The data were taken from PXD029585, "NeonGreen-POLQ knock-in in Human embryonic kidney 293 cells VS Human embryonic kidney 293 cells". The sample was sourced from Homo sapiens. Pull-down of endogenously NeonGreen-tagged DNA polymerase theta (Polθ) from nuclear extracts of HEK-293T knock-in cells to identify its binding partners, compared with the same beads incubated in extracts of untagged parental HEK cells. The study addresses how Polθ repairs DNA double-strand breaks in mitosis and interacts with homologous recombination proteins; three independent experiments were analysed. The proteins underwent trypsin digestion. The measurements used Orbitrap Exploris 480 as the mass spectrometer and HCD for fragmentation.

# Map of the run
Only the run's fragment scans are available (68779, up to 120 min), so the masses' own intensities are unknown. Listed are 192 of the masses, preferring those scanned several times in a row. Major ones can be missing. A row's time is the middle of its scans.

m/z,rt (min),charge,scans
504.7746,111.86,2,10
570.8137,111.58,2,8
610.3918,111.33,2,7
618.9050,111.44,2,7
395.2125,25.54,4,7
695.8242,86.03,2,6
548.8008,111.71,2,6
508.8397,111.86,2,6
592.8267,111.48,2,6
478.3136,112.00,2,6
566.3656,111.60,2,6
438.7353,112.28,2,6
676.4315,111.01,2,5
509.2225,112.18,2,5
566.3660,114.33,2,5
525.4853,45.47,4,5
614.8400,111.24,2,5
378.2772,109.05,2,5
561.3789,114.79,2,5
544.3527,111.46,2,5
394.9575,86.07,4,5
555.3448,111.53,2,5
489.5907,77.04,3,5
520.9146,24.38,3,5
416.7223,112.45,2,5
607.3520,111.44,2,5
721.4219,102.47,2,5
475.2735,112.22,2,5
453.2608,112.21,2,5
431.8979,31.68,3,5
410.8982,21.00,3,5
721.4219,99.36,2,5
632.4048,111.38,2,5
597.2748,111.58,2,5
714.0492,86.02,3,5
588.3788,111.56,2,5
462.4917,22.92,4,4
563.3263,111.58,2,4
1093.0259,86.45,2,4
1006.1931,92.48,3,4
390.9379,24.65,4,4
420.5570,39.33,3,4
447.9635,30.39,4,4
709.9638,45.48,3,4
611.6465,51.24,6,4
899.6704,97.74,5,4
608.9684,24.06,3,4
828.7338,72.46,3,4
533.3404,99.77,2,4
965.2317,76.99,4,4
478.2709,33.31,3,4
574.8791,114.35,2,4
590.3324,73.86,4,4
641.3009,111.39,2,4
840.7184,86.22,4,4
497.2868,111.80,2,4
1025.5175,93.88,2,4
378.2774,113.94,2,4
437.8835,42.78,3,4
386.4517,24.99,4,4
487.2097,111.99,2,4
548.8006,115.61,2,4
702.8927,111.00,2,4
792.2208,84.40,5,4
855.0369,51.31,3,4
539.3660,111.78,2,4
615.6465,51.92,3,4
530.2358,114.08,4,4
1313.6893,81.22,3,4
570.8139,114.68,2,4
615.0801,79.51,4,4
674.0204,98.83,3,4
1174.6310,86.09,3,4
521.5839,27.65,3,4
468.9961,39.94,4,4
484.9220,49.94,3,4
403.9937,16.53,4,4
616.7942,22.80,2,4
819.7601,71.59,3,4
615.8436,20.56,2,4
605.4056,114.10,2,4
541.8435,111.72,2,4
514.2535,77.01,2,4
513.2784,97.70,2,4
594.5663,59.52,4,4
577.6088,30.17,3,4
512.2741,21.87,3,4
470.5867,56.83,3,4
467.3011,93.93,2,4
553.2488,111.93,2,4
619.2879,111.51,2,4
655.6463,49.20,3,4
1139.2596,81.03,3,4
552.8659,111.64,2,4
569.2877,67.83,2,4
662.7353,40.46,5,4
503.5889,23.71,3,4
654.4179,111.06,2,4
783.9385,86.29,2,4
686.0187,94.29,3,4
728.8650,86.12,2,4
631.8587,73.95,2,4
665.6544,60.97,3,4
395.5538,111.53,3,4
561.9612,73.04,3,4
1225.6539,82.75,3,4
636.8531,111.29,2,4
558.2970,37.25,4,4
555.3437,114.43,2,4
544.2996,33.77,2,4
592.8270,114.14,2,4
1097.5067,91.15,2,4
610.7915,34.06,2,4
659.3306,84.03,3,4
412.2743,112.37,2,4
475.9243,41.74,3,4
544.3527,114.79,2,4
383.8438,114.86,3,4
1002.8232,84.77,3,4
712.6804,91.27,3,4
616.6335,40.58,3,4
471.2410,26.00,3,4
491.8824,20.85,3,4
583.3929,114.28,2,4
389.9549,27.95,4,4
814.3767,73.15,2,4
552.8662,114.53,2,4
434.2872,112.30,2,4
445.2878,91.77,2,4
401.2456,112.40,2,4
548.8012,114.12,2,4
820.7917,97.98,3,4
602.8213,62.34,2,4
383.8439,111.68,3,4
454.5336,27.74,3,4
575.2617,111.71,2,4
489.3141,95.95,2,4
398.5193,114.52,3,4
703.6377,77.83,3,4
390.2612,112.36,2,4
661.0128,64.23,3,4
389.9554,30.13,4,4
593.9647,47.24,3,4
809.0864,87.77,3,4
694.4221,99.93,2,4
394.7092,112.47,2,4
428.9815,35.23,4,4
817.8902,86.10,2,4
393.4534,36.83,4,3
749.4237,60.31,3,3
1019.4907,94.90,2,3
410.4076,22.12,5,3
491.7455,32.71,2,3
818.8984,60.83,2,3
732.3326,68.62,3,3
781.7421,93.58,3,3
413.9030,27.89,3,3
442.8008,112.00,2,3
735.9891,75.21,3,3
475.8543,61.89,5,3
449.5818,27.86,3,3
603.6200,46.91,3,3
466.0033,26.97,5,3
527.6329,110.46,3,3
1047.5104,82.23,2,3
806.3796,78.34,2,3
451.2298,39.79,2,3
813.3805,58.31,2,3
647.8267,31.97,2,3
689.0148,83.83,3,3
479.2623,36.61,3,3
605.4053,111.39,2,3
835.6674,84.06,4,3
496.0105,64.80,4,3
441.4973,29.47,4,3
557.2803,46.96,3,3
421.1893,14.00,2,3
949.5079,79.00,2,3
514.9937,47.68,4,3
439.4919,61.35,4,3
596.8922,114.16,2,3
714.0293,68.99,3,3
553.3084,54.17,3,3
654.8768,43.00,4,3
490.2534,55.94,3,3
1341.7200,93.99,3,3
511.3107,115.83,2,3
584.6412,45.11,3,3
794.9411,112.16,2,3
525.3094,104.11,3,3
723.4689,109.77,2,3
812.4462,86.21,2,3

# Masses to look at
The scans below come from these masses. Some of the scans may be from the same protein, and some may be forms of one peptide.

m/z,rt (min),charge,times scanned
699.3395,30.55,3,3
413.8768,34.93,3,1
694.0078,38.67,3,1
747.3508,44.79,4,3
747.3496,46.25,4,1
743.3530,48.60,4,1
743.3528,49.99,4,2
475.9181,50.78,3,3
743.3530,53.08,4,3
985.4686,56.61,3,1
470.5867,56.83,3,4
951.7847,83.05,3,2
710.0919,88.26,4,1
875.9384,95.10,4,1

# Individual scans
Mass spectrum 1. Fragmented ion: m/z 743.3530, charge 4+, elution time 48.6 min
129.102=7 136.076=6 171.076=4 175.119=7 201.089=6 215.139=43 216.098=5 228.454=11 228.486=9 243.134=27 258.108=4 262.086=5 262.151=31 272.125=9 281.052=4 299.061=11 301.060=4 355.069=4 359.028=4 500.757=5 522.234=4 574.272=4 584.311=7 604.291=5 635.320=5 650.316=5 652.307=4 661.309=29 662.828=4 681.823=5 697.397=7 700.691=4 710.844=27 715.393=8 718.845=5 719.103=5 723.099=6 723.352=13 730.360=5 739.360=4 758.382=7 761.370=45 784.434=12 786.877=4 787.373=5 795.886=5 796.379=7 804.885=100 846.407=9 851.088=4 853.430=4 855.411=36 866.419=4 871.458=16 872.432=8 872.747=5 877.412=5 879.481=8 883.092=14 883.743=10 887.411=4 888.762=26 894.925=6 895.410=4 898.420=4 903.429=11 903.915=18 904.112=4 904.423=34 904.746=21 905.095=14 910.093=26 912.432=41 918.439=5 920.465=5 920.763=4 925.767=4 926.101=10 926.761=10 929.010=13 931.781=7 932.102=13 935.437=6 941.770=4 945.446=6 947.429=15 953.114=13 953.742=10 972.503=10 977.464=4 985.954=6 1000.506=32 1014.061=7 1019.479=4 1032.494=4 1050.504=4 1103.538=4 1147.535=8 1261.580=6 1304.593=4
Fragment ions: 175.119 is y1 | 262.151 is y2 | 522.234 is y4 | 635.320 is y5 | 604.291 is y10(2+) | 661.309 is y11(2+) | 710.844 is y12(2+) | 761.370 is y13(2+) | 804.885 is y14(2+) | 855.411 is y15(2+) | 912.432 is y16(2+) | 985.954 is y17(2+) | 796.379 is y21(3+) | 910.093 is y24(3+) | 953.114 is y25(3+) | 243.134 is b2 | 584.311 is b5 | 697.397 is b6 | 784.434 is b7 | 871.458 is b8 | 1000.506 is b9 | 500.757 is b9(2+) | 1147.535 is b10 | 574.272 is b10(2+) | 1261.580 is b11 | 681.823 is b12(2+) | 1032.494 is y8-NH3 | 1304.593 is y11-NH3 | 652.307 is y11-H2O(2+) | 795.886 is y14-H2O(2+) | 846.407 is y15-H2O(2+) | 903.429 is y16-H2O(2+) | 903.915 is y16-NH3(2+) | 215.139 is a2 | 216.098 is internal NT | 262.086 is internal M(ox)N | 904.423 is y16-NH3(2+)+i
Proposed peptides:
1. LENARLSSEM(ox)NTSTVNSAREELMESR (99%)

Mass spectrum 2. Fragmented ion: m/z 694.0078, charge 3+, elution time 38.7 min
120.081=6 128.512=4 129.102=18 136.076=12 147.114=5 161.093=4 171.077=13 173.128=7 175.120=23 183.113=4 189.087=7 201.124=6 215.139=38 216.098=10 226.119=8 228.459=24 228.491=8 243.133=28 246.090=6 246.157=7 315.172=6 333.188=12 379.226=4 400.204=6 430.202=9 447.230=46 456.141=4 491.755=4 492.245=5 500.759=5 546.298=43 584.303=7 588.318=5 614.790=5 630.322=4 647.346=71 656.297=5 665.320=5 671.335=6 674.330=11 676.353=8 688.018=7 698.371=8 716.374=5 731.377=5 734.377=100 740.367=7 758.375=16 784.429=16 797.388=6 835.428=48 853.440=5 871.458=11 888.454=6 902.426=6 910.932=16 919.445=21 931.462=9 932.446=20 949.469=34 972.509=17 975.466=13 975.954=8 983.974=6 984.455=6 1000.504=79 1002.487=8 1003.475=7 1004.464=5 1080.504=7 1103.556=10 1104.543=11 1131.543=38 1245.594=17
Relative to scan 1, this peptide measures about 890.38 Da lighter. The peaks in common include scan 1's b2, b7, b8, b9, b9(2+) and y1.
Fragment ions: 175.120 is y1 | 246.157 is y2 | 333.188 is y3 | 447.230 is y4 | 546.298 is y5 | 647.346 is y6 | 734.377 is y7 | 835.428 is y8 | 949.469 is y9 | 1080.504 is y10 | 919.445 is y17(2+) | 983.974 is y18(2+) | 243.133 is b2 | 784.429 is b7 | 871.458 is b8 | 1000.504 is b9 | 500.759 is b9(2+) | 1131.543 is b10 | 1245.594 is b11 | 430.202 is y4-NH3 | 630.322 is y6-NH3 | 716.374 is y7-H2O | 931.462 is y9-H2O | 932.446 is y9-NH3 | 910.932 is y17-NH3(2+) | 491.755 is b9-H2O(2+) | 492.245 is b9-NH3(2+) | 614.790 is b11-NH3(2+) | 215.139 is a2 | 972.509 is a9 | 1103.556 is a10 | 161.093 is internal TS-CO | 171.077 is internal TS-H2O | 173.128 is internal LS-CO | 183.113 is internal LS-H2O | 189.087 is internal TS | 201.124 is internal LS | 216.098 is internal NT | 246.090 is internal MN
Proposed peptides:
1. LENARLSSEMNTSTVNSAR (99%)

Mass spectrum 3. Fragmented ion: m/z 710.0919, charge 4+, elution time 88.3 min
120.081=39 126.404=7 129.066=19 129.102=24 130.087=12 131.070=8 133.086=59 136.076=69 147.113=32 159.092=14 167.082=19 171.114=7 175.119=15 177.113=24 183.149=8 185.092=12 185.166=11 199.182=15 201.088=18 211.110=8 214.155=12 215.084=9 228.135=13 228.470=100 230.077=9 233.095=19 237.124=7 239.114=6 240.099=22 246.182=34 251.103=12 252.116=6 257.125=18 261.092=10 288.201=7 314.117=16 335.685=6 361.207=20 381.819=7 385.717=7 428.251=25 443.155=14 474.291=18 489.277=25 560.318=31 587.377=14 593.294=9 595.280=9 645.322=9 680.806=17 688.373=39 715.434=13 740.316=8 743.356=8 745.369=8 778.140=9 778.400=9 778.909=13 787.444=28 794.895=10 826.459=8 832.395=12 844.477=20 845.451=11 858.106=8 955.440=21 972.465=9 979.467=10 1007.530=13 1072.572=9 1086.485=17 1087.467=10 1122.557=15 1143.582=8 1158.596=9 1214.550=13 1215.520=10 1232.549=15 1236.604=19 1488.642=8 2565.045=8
Fragment ions: 147.113 is y1 | 246.182 is y2 | 361.207 is y3 | 474.291 is y4 | 587.377 is y5 | 715.434 is y6 | 844.477 is y7 | 1007.530 is y8 | 1122.557 is y9 | 1236.604 is y10 | 261.092 is b2 | 1232.549 is b10 | 680.806 is b11(2+) | 1488.642 is b12 | 129.102 is y1-H2O | 130.087 is y1-NH3 | 826.459 is y7-H2O | 794.895 is y13-NH3(2+) | 314.117 is b3-H2O | 443.155 is b4-H2O | 955.440 is b8-H2O | 1086.485 is b9-H2O | 1087.467 is b9-NH3 | 1214.550 is b10-H2O | 1215.520 is b10-NH3 | 233.095 is a2 | 136.076 is imm(Y)
Proposed peptides:
1. EMAEIRDQMQQQLNDYEQLLDVK (99%)

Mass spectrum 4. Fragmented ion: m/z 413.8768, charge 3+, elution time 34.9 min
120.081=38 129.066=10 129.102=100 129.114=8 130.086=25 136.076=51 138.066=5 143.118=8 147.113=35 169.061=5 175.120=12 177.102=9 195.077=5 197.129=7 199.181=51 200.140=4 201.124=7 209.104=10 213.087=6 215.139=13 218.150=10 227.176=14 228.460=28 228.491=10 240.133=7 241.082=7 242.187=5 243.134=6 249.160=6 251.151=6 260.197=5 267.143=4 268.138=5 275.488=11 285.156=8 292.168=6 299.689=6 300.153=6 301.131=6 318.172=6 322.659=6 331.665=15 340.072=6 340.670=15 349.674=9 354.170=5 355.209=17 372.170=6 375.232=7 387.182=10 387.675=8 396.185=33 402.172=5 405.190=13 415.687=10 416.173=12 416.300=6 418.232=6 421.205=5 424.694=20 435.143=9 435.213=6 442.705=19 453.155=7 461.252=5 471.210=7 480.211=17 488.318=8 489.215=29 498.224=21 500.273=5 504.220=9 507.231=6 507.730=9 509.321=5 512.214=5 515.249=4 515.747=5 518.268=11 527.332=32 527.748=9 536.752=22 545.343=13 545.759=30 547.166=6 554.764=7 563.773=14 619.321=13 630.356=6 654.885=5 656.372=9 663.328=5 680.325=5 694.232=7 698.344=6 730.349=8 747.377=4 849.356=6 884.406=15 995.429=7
Fragment ions: 147.113 is y1 | 260.197 is y2 | 416.300 is y3 | 545.343 is y4 | 698.344 is y5 | 349.674 is y5(2+) | 884.406 is y7 | 442.705 is y7(2+) | 507.231 is y8(2+) | 563.773 is y9(2+) | 227.176 is b2 | 129.102 is y1-H2O | 130.086 is y1-NH3 | 242.187 is y2-H2O | 200.140 is y3-NH3(2+) | 527.332 is y4-H2O | 680.325 is y5-H2O | 340.670 is y5-H2O(2+) | 405.190 is y6-H2O(2+) | 995.429 is y8-H2O | 498.224 is y8-H2O(2+) | 554.764 is y9-H2O(2+) | 199.181 is a2 | 340.072 is internal GEE(al) | 129.114 is imm(R)
Proposed peptides:
1. LLEGEEERLK with an aluminium ion in place of three protons (+23.958 Da) (unlocalised) (90%)

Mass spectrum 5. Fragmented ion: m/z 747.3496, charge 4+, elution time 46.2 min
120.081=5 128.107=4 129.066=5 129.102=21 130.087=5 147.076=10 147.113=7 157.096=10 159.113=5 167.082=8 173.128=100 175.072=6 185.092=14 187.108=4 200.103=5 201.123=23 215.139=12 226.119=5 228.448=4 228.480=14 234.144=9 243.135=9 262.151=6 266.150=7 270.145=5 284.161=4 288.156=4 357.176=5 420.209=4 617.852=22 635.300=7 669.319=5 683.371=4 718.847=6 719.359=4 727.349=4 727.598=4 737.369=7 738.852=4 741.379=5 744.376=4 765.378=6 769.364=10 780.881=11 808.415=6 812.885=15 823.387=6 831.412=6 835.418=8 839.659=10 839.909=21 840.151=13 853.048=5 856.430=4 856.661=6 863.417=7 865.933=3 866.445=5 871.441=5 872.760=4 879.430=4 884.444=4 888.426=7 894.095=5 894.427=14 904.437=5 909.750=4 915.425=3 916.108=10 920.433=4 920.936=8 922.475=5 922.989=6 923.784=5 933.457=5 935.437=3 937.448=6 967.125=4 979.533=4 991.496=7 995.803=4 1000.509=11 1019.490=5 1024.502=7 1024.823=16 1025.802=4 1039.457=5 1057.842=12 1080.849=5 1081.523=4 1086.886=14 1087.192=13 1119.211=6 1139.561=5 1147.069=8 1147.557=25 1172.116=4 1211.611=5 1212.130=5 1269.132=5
Against scan 1, the neutral mass is about 15.99 Da heavier. The peaks in common include scan 1's b2, b9, b10 and y2. Shifted by that mass, divided by the ion's charge: that scan's y12(2+) to 718.847, y13(2+) to 769.364, y14(2+) to 812.885, y15(2+) to 863.417, y16(2+) to 920.433.
Fragment ions: 262.151 is y2 | 669.319 is y11(2+) | 718.847 is y12(2+) | 769.364 is y13(2+) | 812.885 is y14(2+) | 863.417 is y15(2+) | 920.433 is y16(2+) | 915.425 is y24(3+) | 243.135 is b2 | 357.176 is b3 | 1000.509 is b9 | 1147.557 is b10 | 737.369 is y13-CH4SO(2+) | 831.412 is y15-CH4SO(2+) | 215.139 is a2 | 920.936 is y16(2+)+i
Proposed peptides:
1. LENARLSSEM(ox)NTSTVNSAREELM(ox)ESR (90%)
Likely also present: SISSPSVSSETMDKPVDLSTRKEIDTDSTSQGESK (5+), giving 147.113 is y1 | 201.123 is b2 | 234.144 is y2 | 288.156 is b3 | 420.209 is y4 | 635.300 is y6 | 823.387 is y8 | 1039.457 is y10

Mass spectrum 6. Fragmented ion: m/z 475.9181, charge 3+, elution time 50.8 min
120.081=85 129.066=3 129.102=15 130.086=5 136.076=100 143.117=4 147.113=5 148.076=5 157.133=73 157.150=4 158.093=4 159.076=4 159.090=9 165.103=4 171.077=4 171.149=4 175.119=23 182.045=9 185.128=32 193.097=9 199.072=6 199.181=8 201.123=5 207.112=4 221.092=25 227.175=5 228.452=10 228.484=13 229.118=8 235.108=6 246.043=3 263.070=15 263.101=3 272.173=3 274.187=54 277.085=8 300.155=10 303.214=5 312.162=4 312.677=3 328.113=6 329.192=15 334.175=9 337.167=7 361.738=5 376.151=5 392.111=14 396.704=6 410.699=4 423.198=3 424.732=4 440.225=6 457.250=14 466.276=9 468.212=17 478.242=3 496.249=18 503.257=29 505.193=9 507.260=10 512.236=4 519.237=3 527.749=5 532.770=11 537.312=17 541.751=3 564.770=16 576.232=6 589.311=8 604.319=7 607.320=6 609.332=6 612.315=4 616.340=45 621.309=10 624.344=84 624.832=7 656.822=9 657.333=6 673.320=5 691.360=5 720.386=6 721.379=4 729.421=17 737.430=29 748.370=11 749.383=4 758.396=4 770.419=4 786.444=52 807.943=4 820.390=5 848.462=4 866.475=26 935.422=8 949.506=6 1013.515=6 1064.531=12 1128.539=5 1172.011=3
Fragment ions: 147.113 is y1 | 303.214 is y2 | 466.276 is y3 | 537.312 is y4 | 624.344 is y5 | 312.677 is y5(2+) | 737.430 is y6 | 866.475 is y7 | 1013.515 is y8 | 507.260 is y8(2+) | 1128.539 is y9 | 564.770 is y9(2+) | 621.309 is y10(2+) | 656.822 is y11(2+) | 185.128 is b2 | 129.102 is y1-H2O | 130.086 is y1-NH3 | 607.320 is y5-NH3 | 848.462 is y7-H2O | 424.732 is y7-H2O(2+) | 949.506 is y8-CH4SO | 1064.531 is y9-CH4SO | 532.770 is y9-CH4SO(2+) | 589.311 is y10-CH4SO(2+) | 612.315 is y10-H2O(2+) | 624.832 is y11-CH4SO(2+) | 157.133 is a2 | 300.155 is internal ALD | 376.151 is internal LDM(ox) | 392.111 is internal DM(ox)E | 478.242 is internal SAYR | 505.193 is internal LDM(ox)E | 136.076 is imm(Y)
Proposed peptides:
1. LALDM(ox)EISAYRK (99%)

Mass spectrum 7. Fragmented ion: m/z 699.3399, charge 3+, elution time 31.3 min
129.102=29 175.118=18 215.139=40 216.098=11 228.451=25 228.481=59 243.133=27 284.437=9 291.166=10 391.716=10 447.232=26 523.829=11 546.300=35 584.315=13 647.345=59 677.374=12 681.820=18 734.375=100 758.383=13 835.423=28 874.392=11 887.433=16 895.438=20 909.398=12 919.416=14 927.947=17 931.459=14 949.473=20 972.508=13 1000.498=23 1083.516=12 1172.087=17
Compared with scan 2, this peptide measures about 16.00 Da heavier. The peaks in common include scan 2's b9, y1, y4, y5, y6, y7, y8 and y9.
Fragment ions: 175.118 is y1 | 447.232 is y4 | 546.300 is y5 | 647.345 is y6 | 734.375 is y7 | 835.423 is y8 | 949.473 is y9 | 243.133 is b2 | 584.315 is b5 | 1000.498 is b9 | 681.820 is b12(2+) | 931.459 is y9-H2O | 215.139 is a2 | 972.508 is a9 | 216.098 is internal NT
Proposed peptides:
1. LENARLSSEM(ox)NTSTVNSAR (99%)

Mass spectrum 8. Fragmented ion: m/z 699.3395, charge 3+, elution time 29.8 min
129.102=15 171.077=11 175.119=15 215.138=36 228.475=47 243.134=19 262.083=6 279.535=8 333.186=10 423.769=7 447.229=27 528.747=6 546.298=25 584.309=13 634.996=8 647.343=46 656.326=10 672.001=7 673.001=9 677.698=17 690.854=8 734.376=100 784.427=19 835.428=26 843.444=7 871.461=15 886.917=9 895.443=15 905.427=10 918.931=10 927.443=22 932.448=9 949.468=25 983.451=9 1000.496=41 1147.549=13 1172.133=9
Same precursor as scan 7. The peaks in common include scan 7's b9, y1, y4, y5, y6, y7, y8 and y9.
Fragment ions: 175.119 is y1 | 333.186 is y3 | 447.229 is y4 | 546.298 is y5 | 647.343 is y6 | 734.376 is y7 | 835.428 is y8 | 949.468 is y9 | 927.443 is y17(2+) | 243.134 is b2 | 584.309 is b5 | 784.427 is b7 | 871.461 is b8 | 1000.496 is b9 | 1147.549 is b10 | 932.448 is y9-NH3 | 895.443 is y17-CH4SO(2+) | 918.931 is y17-NH3(2+) | 983.451 is y18-NH3(2+) | 215.138 is a2 | 262.083 is internal M(ox)N
Proposed peptides:
1. LENARLSSEM(ox)NTSTVNSAR (99%)

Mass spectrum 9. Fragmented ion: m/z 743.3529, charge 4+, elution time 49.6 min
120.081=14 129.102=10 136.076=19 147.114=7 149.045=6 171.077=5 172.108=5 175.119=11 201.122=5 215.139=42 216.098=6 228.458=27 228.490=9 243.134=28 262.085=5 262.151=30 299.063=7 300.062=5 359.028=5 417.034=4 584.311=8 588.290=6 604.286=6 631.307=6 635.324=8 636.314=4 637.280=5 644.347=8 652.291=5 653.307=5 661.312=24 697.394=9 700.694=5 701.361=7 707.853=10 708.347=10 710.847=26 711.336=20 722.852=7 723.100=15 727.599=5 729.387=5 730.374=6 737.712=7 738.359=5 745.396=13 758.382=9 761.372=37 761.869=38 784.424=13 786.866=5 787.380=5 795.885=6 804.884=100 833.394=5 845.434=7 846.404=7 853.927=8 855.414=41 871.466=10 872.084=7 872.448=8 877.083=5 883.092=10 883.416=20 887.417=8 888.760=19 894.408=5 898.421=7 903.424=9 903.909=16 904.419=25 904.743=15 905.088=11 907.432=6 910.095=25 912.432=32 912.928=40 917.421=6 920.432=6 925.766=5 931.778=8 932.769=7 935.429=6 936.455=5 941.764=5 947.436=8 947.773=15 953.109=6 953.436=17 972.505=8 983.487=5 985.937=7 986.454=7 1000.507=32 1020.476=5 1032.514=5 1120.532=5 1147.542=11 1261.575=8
The same precursor as scan 1. The peaks in common include that scan's y12(2+), y13(2+), y14(2+), y15(2+), y16(2+), y17(2+), y24(3+) and y25(3+).
Fragment ions: 175.119 is y1 | 262.151 is y2 | 635.324 is y5 | 1120.532 is y9 | 604.286 is y10(2+) | 661.312 is y11(2+) | 710.847 is y12(2+) | 761.372 is y13(2+) | 804.884 is y14(2+) | 855.414 is y15(2+) | 912.432 is y16(2+) | 985.937 is y17(2+) | 872.084 is y23(3+) | 910.095 is y24(3+) | 953.109 is y25(3+) | 243.134 is b2 | 584.311 is b5 | 697.394 is b6 | 784.424 is b7 | 871.466 is b8 | 1000.507 is b9 | 1147.542 is b10 | 1261.575 is b11 | 631.307 is b11(2+) | 932.769 is b25(3+) | 795.885 is y14-H2O(2+) | 846.404 is y15-H2O(2+) | 903.424 is y16-H2O(2+) | 903.909 is y16-NH3(2+) | 983.487 is b9-NH3 | 917.421 is b17-NH3(2+) | 215.139 is a2 | 972.505 is a9 | 201.122 is internal LS | 216.098 is internal NT | 262.085 is internal M(ox)N | 761.869 is y13(2+)+i | 912.928 is y16(2+)+i | 953.436 is y25(3+)+i
Proposed peptides:
1. LENARLSSEM(ox)NTSTVNSAREELMESR (99%)

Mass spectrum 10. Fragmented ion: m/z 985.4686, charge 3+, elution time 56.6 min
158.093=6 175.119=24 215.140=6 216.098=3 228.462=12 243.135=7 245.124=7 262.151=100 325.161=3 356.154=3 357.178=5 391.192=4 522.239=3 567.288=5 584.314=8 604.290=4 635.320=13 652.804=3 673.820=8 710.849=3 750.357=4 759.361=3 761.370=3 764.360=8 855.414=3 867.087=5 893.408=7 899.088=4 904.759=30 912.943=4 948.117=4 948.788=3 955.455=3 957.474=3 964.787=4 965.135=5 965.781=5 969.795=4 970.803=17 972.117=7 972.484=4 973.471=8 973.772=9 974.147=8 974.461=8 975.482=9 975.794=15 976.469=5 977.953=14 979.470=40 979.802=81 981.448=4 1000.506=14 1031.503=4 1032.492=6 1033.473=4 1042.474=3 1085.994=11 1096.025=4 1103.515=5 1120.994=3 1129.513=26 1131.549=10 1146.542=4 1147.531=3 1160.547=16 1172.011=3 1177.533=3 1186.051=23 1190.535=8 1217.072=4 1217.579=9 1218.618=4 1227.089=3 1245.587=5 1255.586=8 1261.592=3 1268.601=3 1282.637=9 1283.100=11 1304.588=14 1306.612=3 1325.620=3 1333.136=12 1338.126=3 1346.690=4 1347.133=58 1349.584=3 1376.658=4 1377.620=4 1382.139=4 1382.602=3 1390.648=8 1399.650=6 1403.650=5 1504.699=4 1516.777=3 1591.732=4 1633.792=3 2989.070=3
Compared with scan 9, the neutral mass is about 16.00 Da lighter. Recurring here: that scan's b9, y1, y2, y5, y10(2+), y12(2+), y13(2+) and y15(2+). Shifted by that mass, divided by the ion's charge: that scan's b10 to 1131.549, b11 to 1245.587, y17(2+) to 977.953, y24(3+) to 904.759.
Fragment ions: 175.119 is y1 | 262.151 is y2 | 391.192 is y3 | 522.239 is y4 | 635.320 is y5 | 764.360 is y6 | 893.408 is y7 | 604.290 is y10(2+) | 710.849 is y12(2+) | 761.370 is y13(2+) | 855.414 is y15(2+) | 977.953 is y17(2+) | 1042.474 is y18(2+) | 1085.994 is y19(2+) | 1129.513 is y20(2+) | 1186.051 is y21(2+) | 904.759 is y24(3+) | 243.135 is b2 | 357.178 is b3 | 584.314 is b5 | 1000.506 is b9 | 1131.549 is b10 | 1245.587 is b11 | 673.820 is b12(2+) | 1633.792 is b15 | 1031.503 is b19(2+) | 1096.025 is b20(2+) | 1160.547 is b21(2+) | 1347.133 is b24(2+) | 1390.648 is b25(2+) | 158.093 is y1-NH3 | 245.124 is y2-NH3 | 1032.492 is y8-NH3 | 1103.515 is y9-NH3 | 1190.535 is y10-NH3 | 1304.588 is y11-NH3 | 652.804 is y11-NH3(2+) | 1403.650 is y12-NH3 | 1504.699 is y13-NH3 | 1591.732 is y14-NH3 | 1033.473 is y18-H2O(2+) | 1120.994 is y20-NH3(2+) | 1177.533 is y21-NH3(2+) | 1255.586 is y22-NH3(2+) | 567.288 is b5-NH3 | 1338.126 is b24-H2O(2+) | 1382.139 is b25-NH3(2+) | 215.140 is a2 | 979.470 is precursor-H2O(3+) | 979.802 is precursor-NH3(3+) | 216.098 is internal NT
Proposed peptides:
1. LENARLSSEMNTSTVNSAREELMESR (99%)

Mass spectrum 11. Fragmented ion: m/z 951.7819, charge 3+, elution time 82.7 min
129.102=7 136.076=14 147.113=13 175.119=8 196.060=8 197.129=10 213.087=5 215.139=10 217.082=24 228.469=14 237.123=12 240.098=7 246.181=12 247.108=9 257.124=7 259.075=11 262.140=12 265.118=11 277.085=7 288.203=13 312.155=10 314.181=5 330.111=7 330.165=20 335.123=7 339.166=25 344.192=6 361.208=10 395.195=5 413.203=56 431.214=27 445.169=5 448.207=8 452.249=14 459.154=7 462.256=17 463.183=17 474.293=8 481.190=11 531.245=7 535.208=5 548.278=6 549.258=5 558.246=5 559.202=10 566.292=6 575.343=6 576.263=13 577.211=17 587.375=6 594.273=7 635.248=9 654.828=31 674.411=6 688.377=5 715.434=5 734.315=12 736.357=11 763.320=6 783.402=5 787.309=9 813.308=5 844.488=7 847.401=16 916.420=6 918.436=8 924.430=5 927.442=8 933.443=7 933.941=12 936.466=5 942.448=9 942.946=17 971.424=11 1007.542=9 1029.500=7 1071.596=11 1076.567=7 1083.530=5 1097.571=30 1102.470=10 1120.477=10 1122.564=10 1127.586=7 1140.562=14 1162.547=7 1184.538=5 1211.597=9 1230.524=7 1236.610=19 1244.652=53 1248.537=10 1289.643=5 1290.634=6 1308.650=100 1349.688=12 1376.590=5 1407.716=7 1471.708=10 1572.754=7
Against scan 3, the neutral mass is about 15.99 Da heavier. Shared peaks include that scan's y2, y3, y4, y5, y6, y8, y9 and y10. Moved by the same mass: scan 3's b2 to 277.085, b10 to 1248.537.
Fragment ions: 147.113 is y1 | 246.181 is y2 | 361.208 is y3 | 474.293 is y4 | 587.375 is y5 | 715.434 is y6 | 1007.542 is y8 | 1122.564 is y9 | 1236.610 is y10 | 1349.688 is y11 | 277.085 is b2 | 1120.477 is b9 | 1248.537 is b10 | 1376.590 is b11 | 129.102 is y1-H2O | 213.087 is b2-CH4SO | 259.075 is b2-H2O | 330.111 is b3-H2O | 459.154 is b4-H2O | 971.424 is b8-H2O | 1102.470 is b9-H2O | 1184.538 is b10-CH4SO | 1230.524 is b10-H2O | 136.076 is imm(Y)
Proposed peptides:
1. EM(ox)AEIRDQMQQQLNDYEQLLDVK (99%)
Likely also present: TDITYPAGFM(ox)DVISIDK (2+), giving 217.082 is b2 | 262.140 is y2 | 330.165 is b3 | 431.214 is b4 | 462.256 is y4 | 575.343 is y5 | 594.273 is b5 | 674.411 is y6 | 936.466 is y8 | 1140.562 is y10 | 1211.597 is y11 | 1308.650 is y12 | 1471.708 is y13 | 1572.754 is y14

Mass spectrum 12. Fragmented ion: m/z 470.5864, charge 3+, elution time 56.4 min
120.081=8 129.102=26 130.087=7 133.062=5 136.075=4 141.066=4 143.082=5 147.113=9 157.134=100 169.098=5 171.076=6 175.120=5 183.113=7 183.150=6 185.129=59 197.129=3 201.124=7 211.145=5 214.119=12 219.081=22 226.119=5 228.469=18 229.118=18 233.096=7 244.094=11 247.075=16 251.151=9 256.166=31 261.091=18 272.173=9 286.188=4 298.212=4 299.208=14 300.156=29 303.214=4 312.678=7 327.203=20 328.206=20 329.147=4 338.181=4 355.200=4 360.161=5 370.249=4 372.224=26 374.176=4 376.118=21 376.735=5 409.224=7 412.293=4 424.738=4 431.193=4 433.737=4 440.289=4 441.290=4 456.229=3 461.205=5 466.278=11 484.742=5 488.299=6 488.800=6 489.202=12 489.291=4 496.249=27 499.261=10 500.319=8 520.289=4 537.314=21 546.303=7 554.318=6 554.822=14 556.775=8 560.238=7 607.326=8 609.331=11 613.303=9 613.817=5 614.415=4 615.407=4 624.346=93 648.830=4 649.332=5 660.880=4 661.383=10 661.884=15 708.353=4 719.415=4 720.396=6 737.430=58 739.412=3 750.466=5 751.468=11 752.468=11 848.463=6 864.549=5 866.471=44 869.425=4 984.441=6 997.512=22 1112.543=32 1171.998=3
Relative to scan 6, the neutral mass is about 16.00 Da lighter. Recurring here: scan 6's y1, y2, y3, y4, y5, y5(2+), y6 and y7. Moved by the same mass, divided by the ion's charge: scan 6's y8 to 997.512, y8(2+) to 499.261, y9 to 1112.543, y9(2+) to 556.775, y11(2+) to 648.830.
Fragment ions: 147.113 is y1 | 303.214 is y2 | 466.278 is y3 | 537.314 is y4 | 624.346 is y5 | 312.678 is y5(2+) | 737.430 is y6 | 866.471 is y7 | 433.737 is y7(2+) | 997.512 is y8 | 499.261 is y8(2+) | 1112.543 is y9 | 556.775 is y9(2+) | 648.830 is y11(2+) | 185.129 is b2 | 298.212 is b3 | 129.102 is y1-H2O | 130.087 is y1-NH3 | 286.188 is y2-NH3 | 520.289 is y4-NH3 | 607.326 is y5-NH3 | 719.415 is y6-H2O | 720.396 is y6-NH3 | 848.463 is y7-H2O | 424.738 is y7-H2O(2+) | 157.134 is a2 | 183.113 is internal IS-H2O | 201.124 is internal IS | 219.081 is internal DM-CO | 229.118 is internal LD | 233.096 is internal ME-CO | 247.075 is internal DM | 261.091 is internal ME | 300.156 is internal ALD | 360.161 is internal LDM | 374.176 is internal MEI | 376.118 is internal DME | 431.193 is internal ALDM | 461.205 is internal MEIS | 489.202 is internal LDME | 136.075 is imm(Y) | 649.332 is y11(2+)+i
Proposed peptides:
1. LALDMEISAYRK (99%)

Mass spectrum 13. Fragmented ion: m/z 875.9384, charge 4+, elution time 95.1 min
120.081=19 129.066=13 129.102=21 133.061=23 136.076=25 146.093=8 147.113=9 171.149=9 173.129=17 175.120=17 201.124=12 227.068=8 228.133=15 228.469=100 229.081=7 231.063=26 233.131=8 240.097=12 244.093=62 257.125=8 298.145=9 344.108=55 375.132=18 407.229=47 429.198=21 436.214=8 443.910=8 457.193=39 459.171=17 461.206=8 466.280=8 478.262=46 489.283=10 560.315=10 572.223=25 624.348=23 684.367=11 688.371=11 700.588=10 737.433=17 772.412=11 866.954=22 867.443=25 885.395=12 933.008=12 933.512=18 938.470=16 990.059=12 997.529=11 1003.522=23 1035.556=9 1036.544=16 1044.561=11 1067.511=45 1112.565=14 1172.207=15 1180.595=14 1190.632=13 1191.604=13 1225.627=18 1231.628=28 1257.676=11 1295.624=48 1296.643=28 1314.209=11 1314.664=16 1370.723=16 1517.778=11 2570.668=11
Fragment ions: 147.113 is y1 | 466.280 is y3 | 624.348 is y5 | 737.433 is y6 | 997.529 is y8 | 1225.627 is y10 | 1296.643 is y11 | 933.008 is y16(2+) | 1370.723 is y23(2+) | 244.093 is b2 | 375.132 is b3 | 129.102 is y1-H2O | 1190.632 is y20-H2O(2+) | 227.068 is b2-NH3 | 461.206 is internal MEIS | 136.076 is imm(Y) | 933.512 is y16(2+)+i
Proposed peptides:
1. DQMQQQLNDYEQLLDVKLALDMEISAYRK via the M+2 peak (90%)

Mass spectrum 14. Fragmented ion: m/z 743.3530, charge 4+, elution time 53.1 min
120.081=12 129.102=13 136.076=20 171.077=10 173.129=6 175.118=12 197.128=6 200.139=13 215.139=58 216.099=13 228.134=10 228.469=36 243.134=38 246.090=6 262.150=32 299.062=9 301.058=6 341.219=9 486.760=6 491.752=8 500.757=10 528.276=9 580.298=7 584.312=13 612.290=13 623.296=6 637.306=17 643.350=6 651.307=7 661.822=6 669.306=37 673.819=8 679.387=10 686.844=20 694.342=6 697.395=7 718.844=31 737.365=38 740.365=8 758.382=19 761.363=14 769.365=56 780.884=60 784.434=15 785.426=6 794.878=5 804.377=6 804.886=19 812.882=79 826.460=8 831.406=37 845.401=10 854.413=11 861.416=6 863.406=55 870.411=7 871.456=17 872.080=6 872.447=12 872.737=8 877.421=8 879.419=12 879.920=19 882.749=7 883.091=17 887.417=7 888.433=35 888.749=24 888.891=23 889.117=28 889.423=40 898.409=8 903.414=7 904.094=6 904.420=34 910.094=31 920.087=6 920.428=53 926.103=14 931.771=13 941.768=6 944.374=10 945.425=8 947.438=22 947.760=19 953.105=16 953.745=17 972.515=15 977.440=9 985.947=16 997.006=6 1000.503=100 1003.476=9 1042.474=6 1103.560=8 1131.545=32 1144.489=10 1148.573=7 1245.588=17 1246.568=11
Same precursor as scan 1, but 4 min later. A modification may sit on another residue here, which would move the fragments between the two sites. Shared peaks include scan 1's b8, b9, b9(2+), y1, y2, y17(2+), y24(3+) and y25(3+).
Fragment ions: 175.118 is y1 | 262.150 is y2 | 651.307 is y5 | 612.290 is y10(2+) | 669.306 is y11(2+) | 718.844 is y12(2+) | 769.365 is y13(2+) | 812.882 is y14(2+) | 863.406 is y15(2+) | 920.428 is y16(2+) | 985.947 is y17(2+) | 872.080 is y23(3+) | 910.094 is y24(3+) | 953.105 is y25(3+) | 243.134 is b2 | 584.312 is b5 | 697.395 is b6 | 784.434 is b7 | 871.456 is b8 | 1000.503 is b9 | 500.757 is b9(2+) | 1131.545 is b10 | 1245.588 is b11 | 623.296 is b11(2+) | 673.819 is b12(2+) | 845.401 is y7-CH4SO | 637.306 is y11-CH4SO(2+) | 686.844 is y12-CH4SO(2+) | 737.365 is y13-CH4SO(2+) | 780.884 is y14-CH4SO(2+) | 804.377 is y14-NH3(2+) | 831.406 is y15-CH4SO(2+) | 854.413 is y15-H2O(2+) | 888.433 is y16-CH4SO(2+) | 977.440 is y17-NH3(2+) | 679.387 is b6-H2O | 491.752 is b9-H2O(2+) | 215.139 is a2 | 972.515 is a9 | 216.099 is internal NT | 246.090 is internal MN | 528.276 is internal REEL
Proposed peptides:
1. LENARLSSEMNTSTVNSAREELM(ox)ESR (99%)

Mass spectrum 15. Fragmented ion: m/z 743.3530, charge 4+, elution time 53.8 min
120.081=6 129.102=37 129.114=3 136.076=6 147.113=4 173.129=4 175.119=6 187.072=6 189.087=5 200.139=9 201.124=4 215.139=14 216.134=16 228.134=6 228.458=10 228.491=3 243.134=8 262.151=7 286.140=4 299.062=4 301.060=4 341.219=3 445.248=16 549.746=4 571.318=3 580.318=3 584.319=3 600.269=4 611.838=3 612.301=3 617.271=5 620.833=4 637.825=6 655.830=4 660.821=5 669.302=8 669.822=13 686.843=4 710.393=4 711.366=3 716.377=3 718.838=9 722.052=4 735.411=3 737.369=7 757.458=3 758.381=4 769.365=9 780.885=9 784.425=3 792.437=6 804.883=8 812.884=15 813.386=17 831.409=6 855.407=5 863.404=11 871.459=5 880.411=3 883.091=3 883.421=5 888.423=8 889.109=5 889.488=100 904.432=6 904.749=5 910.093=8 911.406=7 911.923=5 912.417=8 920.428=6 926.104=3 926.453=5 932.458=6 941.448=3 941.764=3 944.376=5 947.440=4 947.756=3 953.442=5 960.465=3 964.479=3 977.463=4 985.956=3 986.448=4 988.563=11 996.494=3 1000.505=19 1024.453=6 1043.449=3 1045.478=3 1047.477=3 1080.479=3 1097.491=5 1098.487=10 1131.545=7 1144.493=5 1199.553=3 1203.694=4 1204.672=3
The same precursor as scan 1, but 5 min later. A modification may sit on another residue here, which would move the fragments between the two sites. Shared peaks include scan 1's b5, b7, b8, b9, y1, y2, y17(2+) and y24(3+).
Fragment ions: 175.119 is y1 | 262.151 is y2 | 669.302 is y11(2+) | 718.838 is y12(2+) | 769.365 is y13(2+) | 812.884 is y14(2+) | 863.404 is y15(2+) | 920.428 is y16(2+) | 985.956 is y17(2+) | 910.093 is y24(3+) | 243.134 is b2 | 584.319 is b5 | 784.425 is b7 | 871.459 is b8 | 1000.505 is b9 | 1131.545 is b10 | 953.442 is b18(2+) | 1047.477 is y8-H2O | 686.843 is y12-CH4SO(2+) | 737.369 is y13-CH4SO(2+) | 780.885 is y14-CH4SO(2+) | 831.409 is y15-CH4SO(2+) | 888.423 is y16-CH4SO(2+) | 911.923 is y16-NH3(2+) | 215.139 is a2 | 129.114 is imm(R) | 813.386 is y14(2+)+i | 912.417 is y16-NH3(2+)+i
Proposed peptides:
1. LENARLSSEMNTSTVNSAREELM(ox)ESR (99%)

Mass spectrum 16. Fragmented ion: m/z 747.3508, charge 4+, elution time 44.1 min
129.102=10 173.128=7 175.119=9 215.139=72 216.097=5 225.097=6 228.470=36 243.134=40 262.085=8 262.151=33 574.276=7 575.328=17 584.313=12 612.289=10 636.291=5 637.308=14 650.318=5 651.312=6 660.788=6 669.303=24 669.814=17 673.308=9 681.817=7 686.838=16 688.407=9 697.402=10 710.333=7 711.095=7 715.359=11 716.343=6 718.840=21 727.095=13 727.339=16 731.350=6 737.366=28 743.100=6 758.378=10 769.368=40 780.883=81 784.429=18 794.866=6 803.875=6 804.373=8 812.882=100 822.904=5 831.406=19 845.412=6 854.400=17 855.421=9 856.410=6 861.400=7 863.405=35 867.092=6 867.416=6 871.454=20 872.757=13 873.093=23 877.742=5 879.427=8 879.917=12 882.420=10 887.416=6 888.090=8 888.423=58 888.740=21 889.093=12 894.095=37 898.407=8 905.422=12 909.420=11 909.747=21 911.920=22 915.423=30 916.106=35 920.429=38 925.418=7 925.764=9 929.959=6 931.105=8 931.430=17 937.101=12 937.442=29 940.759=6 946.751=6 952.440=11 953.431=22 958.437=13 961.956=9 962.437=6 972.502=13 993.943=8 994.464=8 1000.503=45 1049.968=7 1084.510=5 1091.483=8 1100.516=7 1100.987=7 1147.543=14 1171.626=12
Same precursor as scan 5, but 2 min earlier. The peaks in common include that scan's b10, y2, y12(2+), y13(2+), y14(2+), y15(2+), y16(2+) and y24(3+).
Fragment ions: 175.119 is y1 | 262.151 is y2 | 651.312 is y5 | 612.289 is y10(2+) | 669.303 is y11(2+) | 718.840 is y12(2+) | 769.368 is y13(2+) | 812.882 is y14(2+) | 863.405 is y15(2+) | 920.429 is y16(2+) | 993.943 is y17(2+) | 915.423 is y24(3+) | 958.437 is y25(3+) | 243.134 is b2 | 584.313 is b5 | 697.402 is b6 | 784.429 is b7 | 871.454 is b8 | 1000.503 is b9 | 1147.543 is b10 | 574.276 is b10(2+) | 681.817 is b12(2+) | 882.420 is b16(2+) | 637.308 is y11-CH4SO(2+) | 660.788 is y11-NH3(2+) | 710.333 is y12-NH3(2+) | 737.366 is y13-CH4SO(2+) | 780.883 is y14-CH4SO(2+) | 803.875 is y14-H2O(2+) | 804.373 is y14-NH3(2+) | 831.406 is y15-CH4SO(2+) | 854.400 is y15-H2O(2+) | 888.423 is y16-CH4SO(2+) | 911.920 is y16-NH3(2+) | 1049.968 is y18-NH3(2+) | 673.308 is b12-NH3(2+) | 952.440 is b18-H2O(2+) | 215.139 is a2 | 731.350 is precursor-CH4SO(4+) | 743.100 is precursor-NH3(4+) | 216.097 is internal NT | 262.085 is internal M(ox)N
Proposed peptides:
1. LENARLSSEM(ox)NTSTVNSAREELM(ox)ESR (99%)

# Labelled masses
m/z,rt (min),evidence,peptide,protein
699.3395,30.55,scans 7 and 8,LENARLSSEM(ox)NTSTVNSAR,LMNB1
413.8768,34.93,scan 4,"LLEGEEERLK and an aluminium ion in place of three protons (+23.958 Da), position not fixed by the fragments",LMNB1 (or a close relative)
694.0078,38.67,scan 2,LENARLSSEMNTSTVNSAR,LMNB1
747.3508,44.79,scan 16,LENARLSSEM(ox)NTSTVNSAREELM(ox)ESR,LMNB1
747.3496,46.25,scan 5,LENARLSSEM(ox)NTSTVNSAREELM(ox)ESR,LMNB1
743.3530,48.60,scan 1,LENARLSSEM(ox)NTSTVNSAREELMESR,LMNB1
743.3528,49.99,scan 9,LENARLSSEM(ox)NTSTVNSAREELMESR,LMNB1
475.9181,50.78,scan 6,LALDM(ox)EISAYRK,LMNB1
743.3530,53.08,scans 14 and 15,LENARLSSEMNTSTVNSAREELM(ox)ESR,LMNB1
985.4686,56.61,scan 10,LENARLSSEMNTSTVNSAREELMESR,LMNB1
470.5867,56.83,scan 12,LALDMEISAYRK,LMNB1
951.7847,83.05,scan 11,EM(ox)AEIRDQMQQQLNDYEQLLDVK,LMNB1
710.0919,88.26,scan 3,EMAEIRDQMQQQLNDYEQLLDVK,LMNB1
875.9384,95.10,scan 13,DQMQQQLNDYEQLLDVKLALDMEISAYRK via the M+2 peak,LMNB1

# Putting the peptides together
- Scans 1, 2, 3, 4, 5, 6, 7, 8, 9, 10, 11, 12, 13, 14, 15 and 16: 6 peptides of Lamin-B1 (LMNB1, P20700). These scans cover residues 272-297 and 345-389 of its 586 residues. 1 of the peptides could also come from a close relative.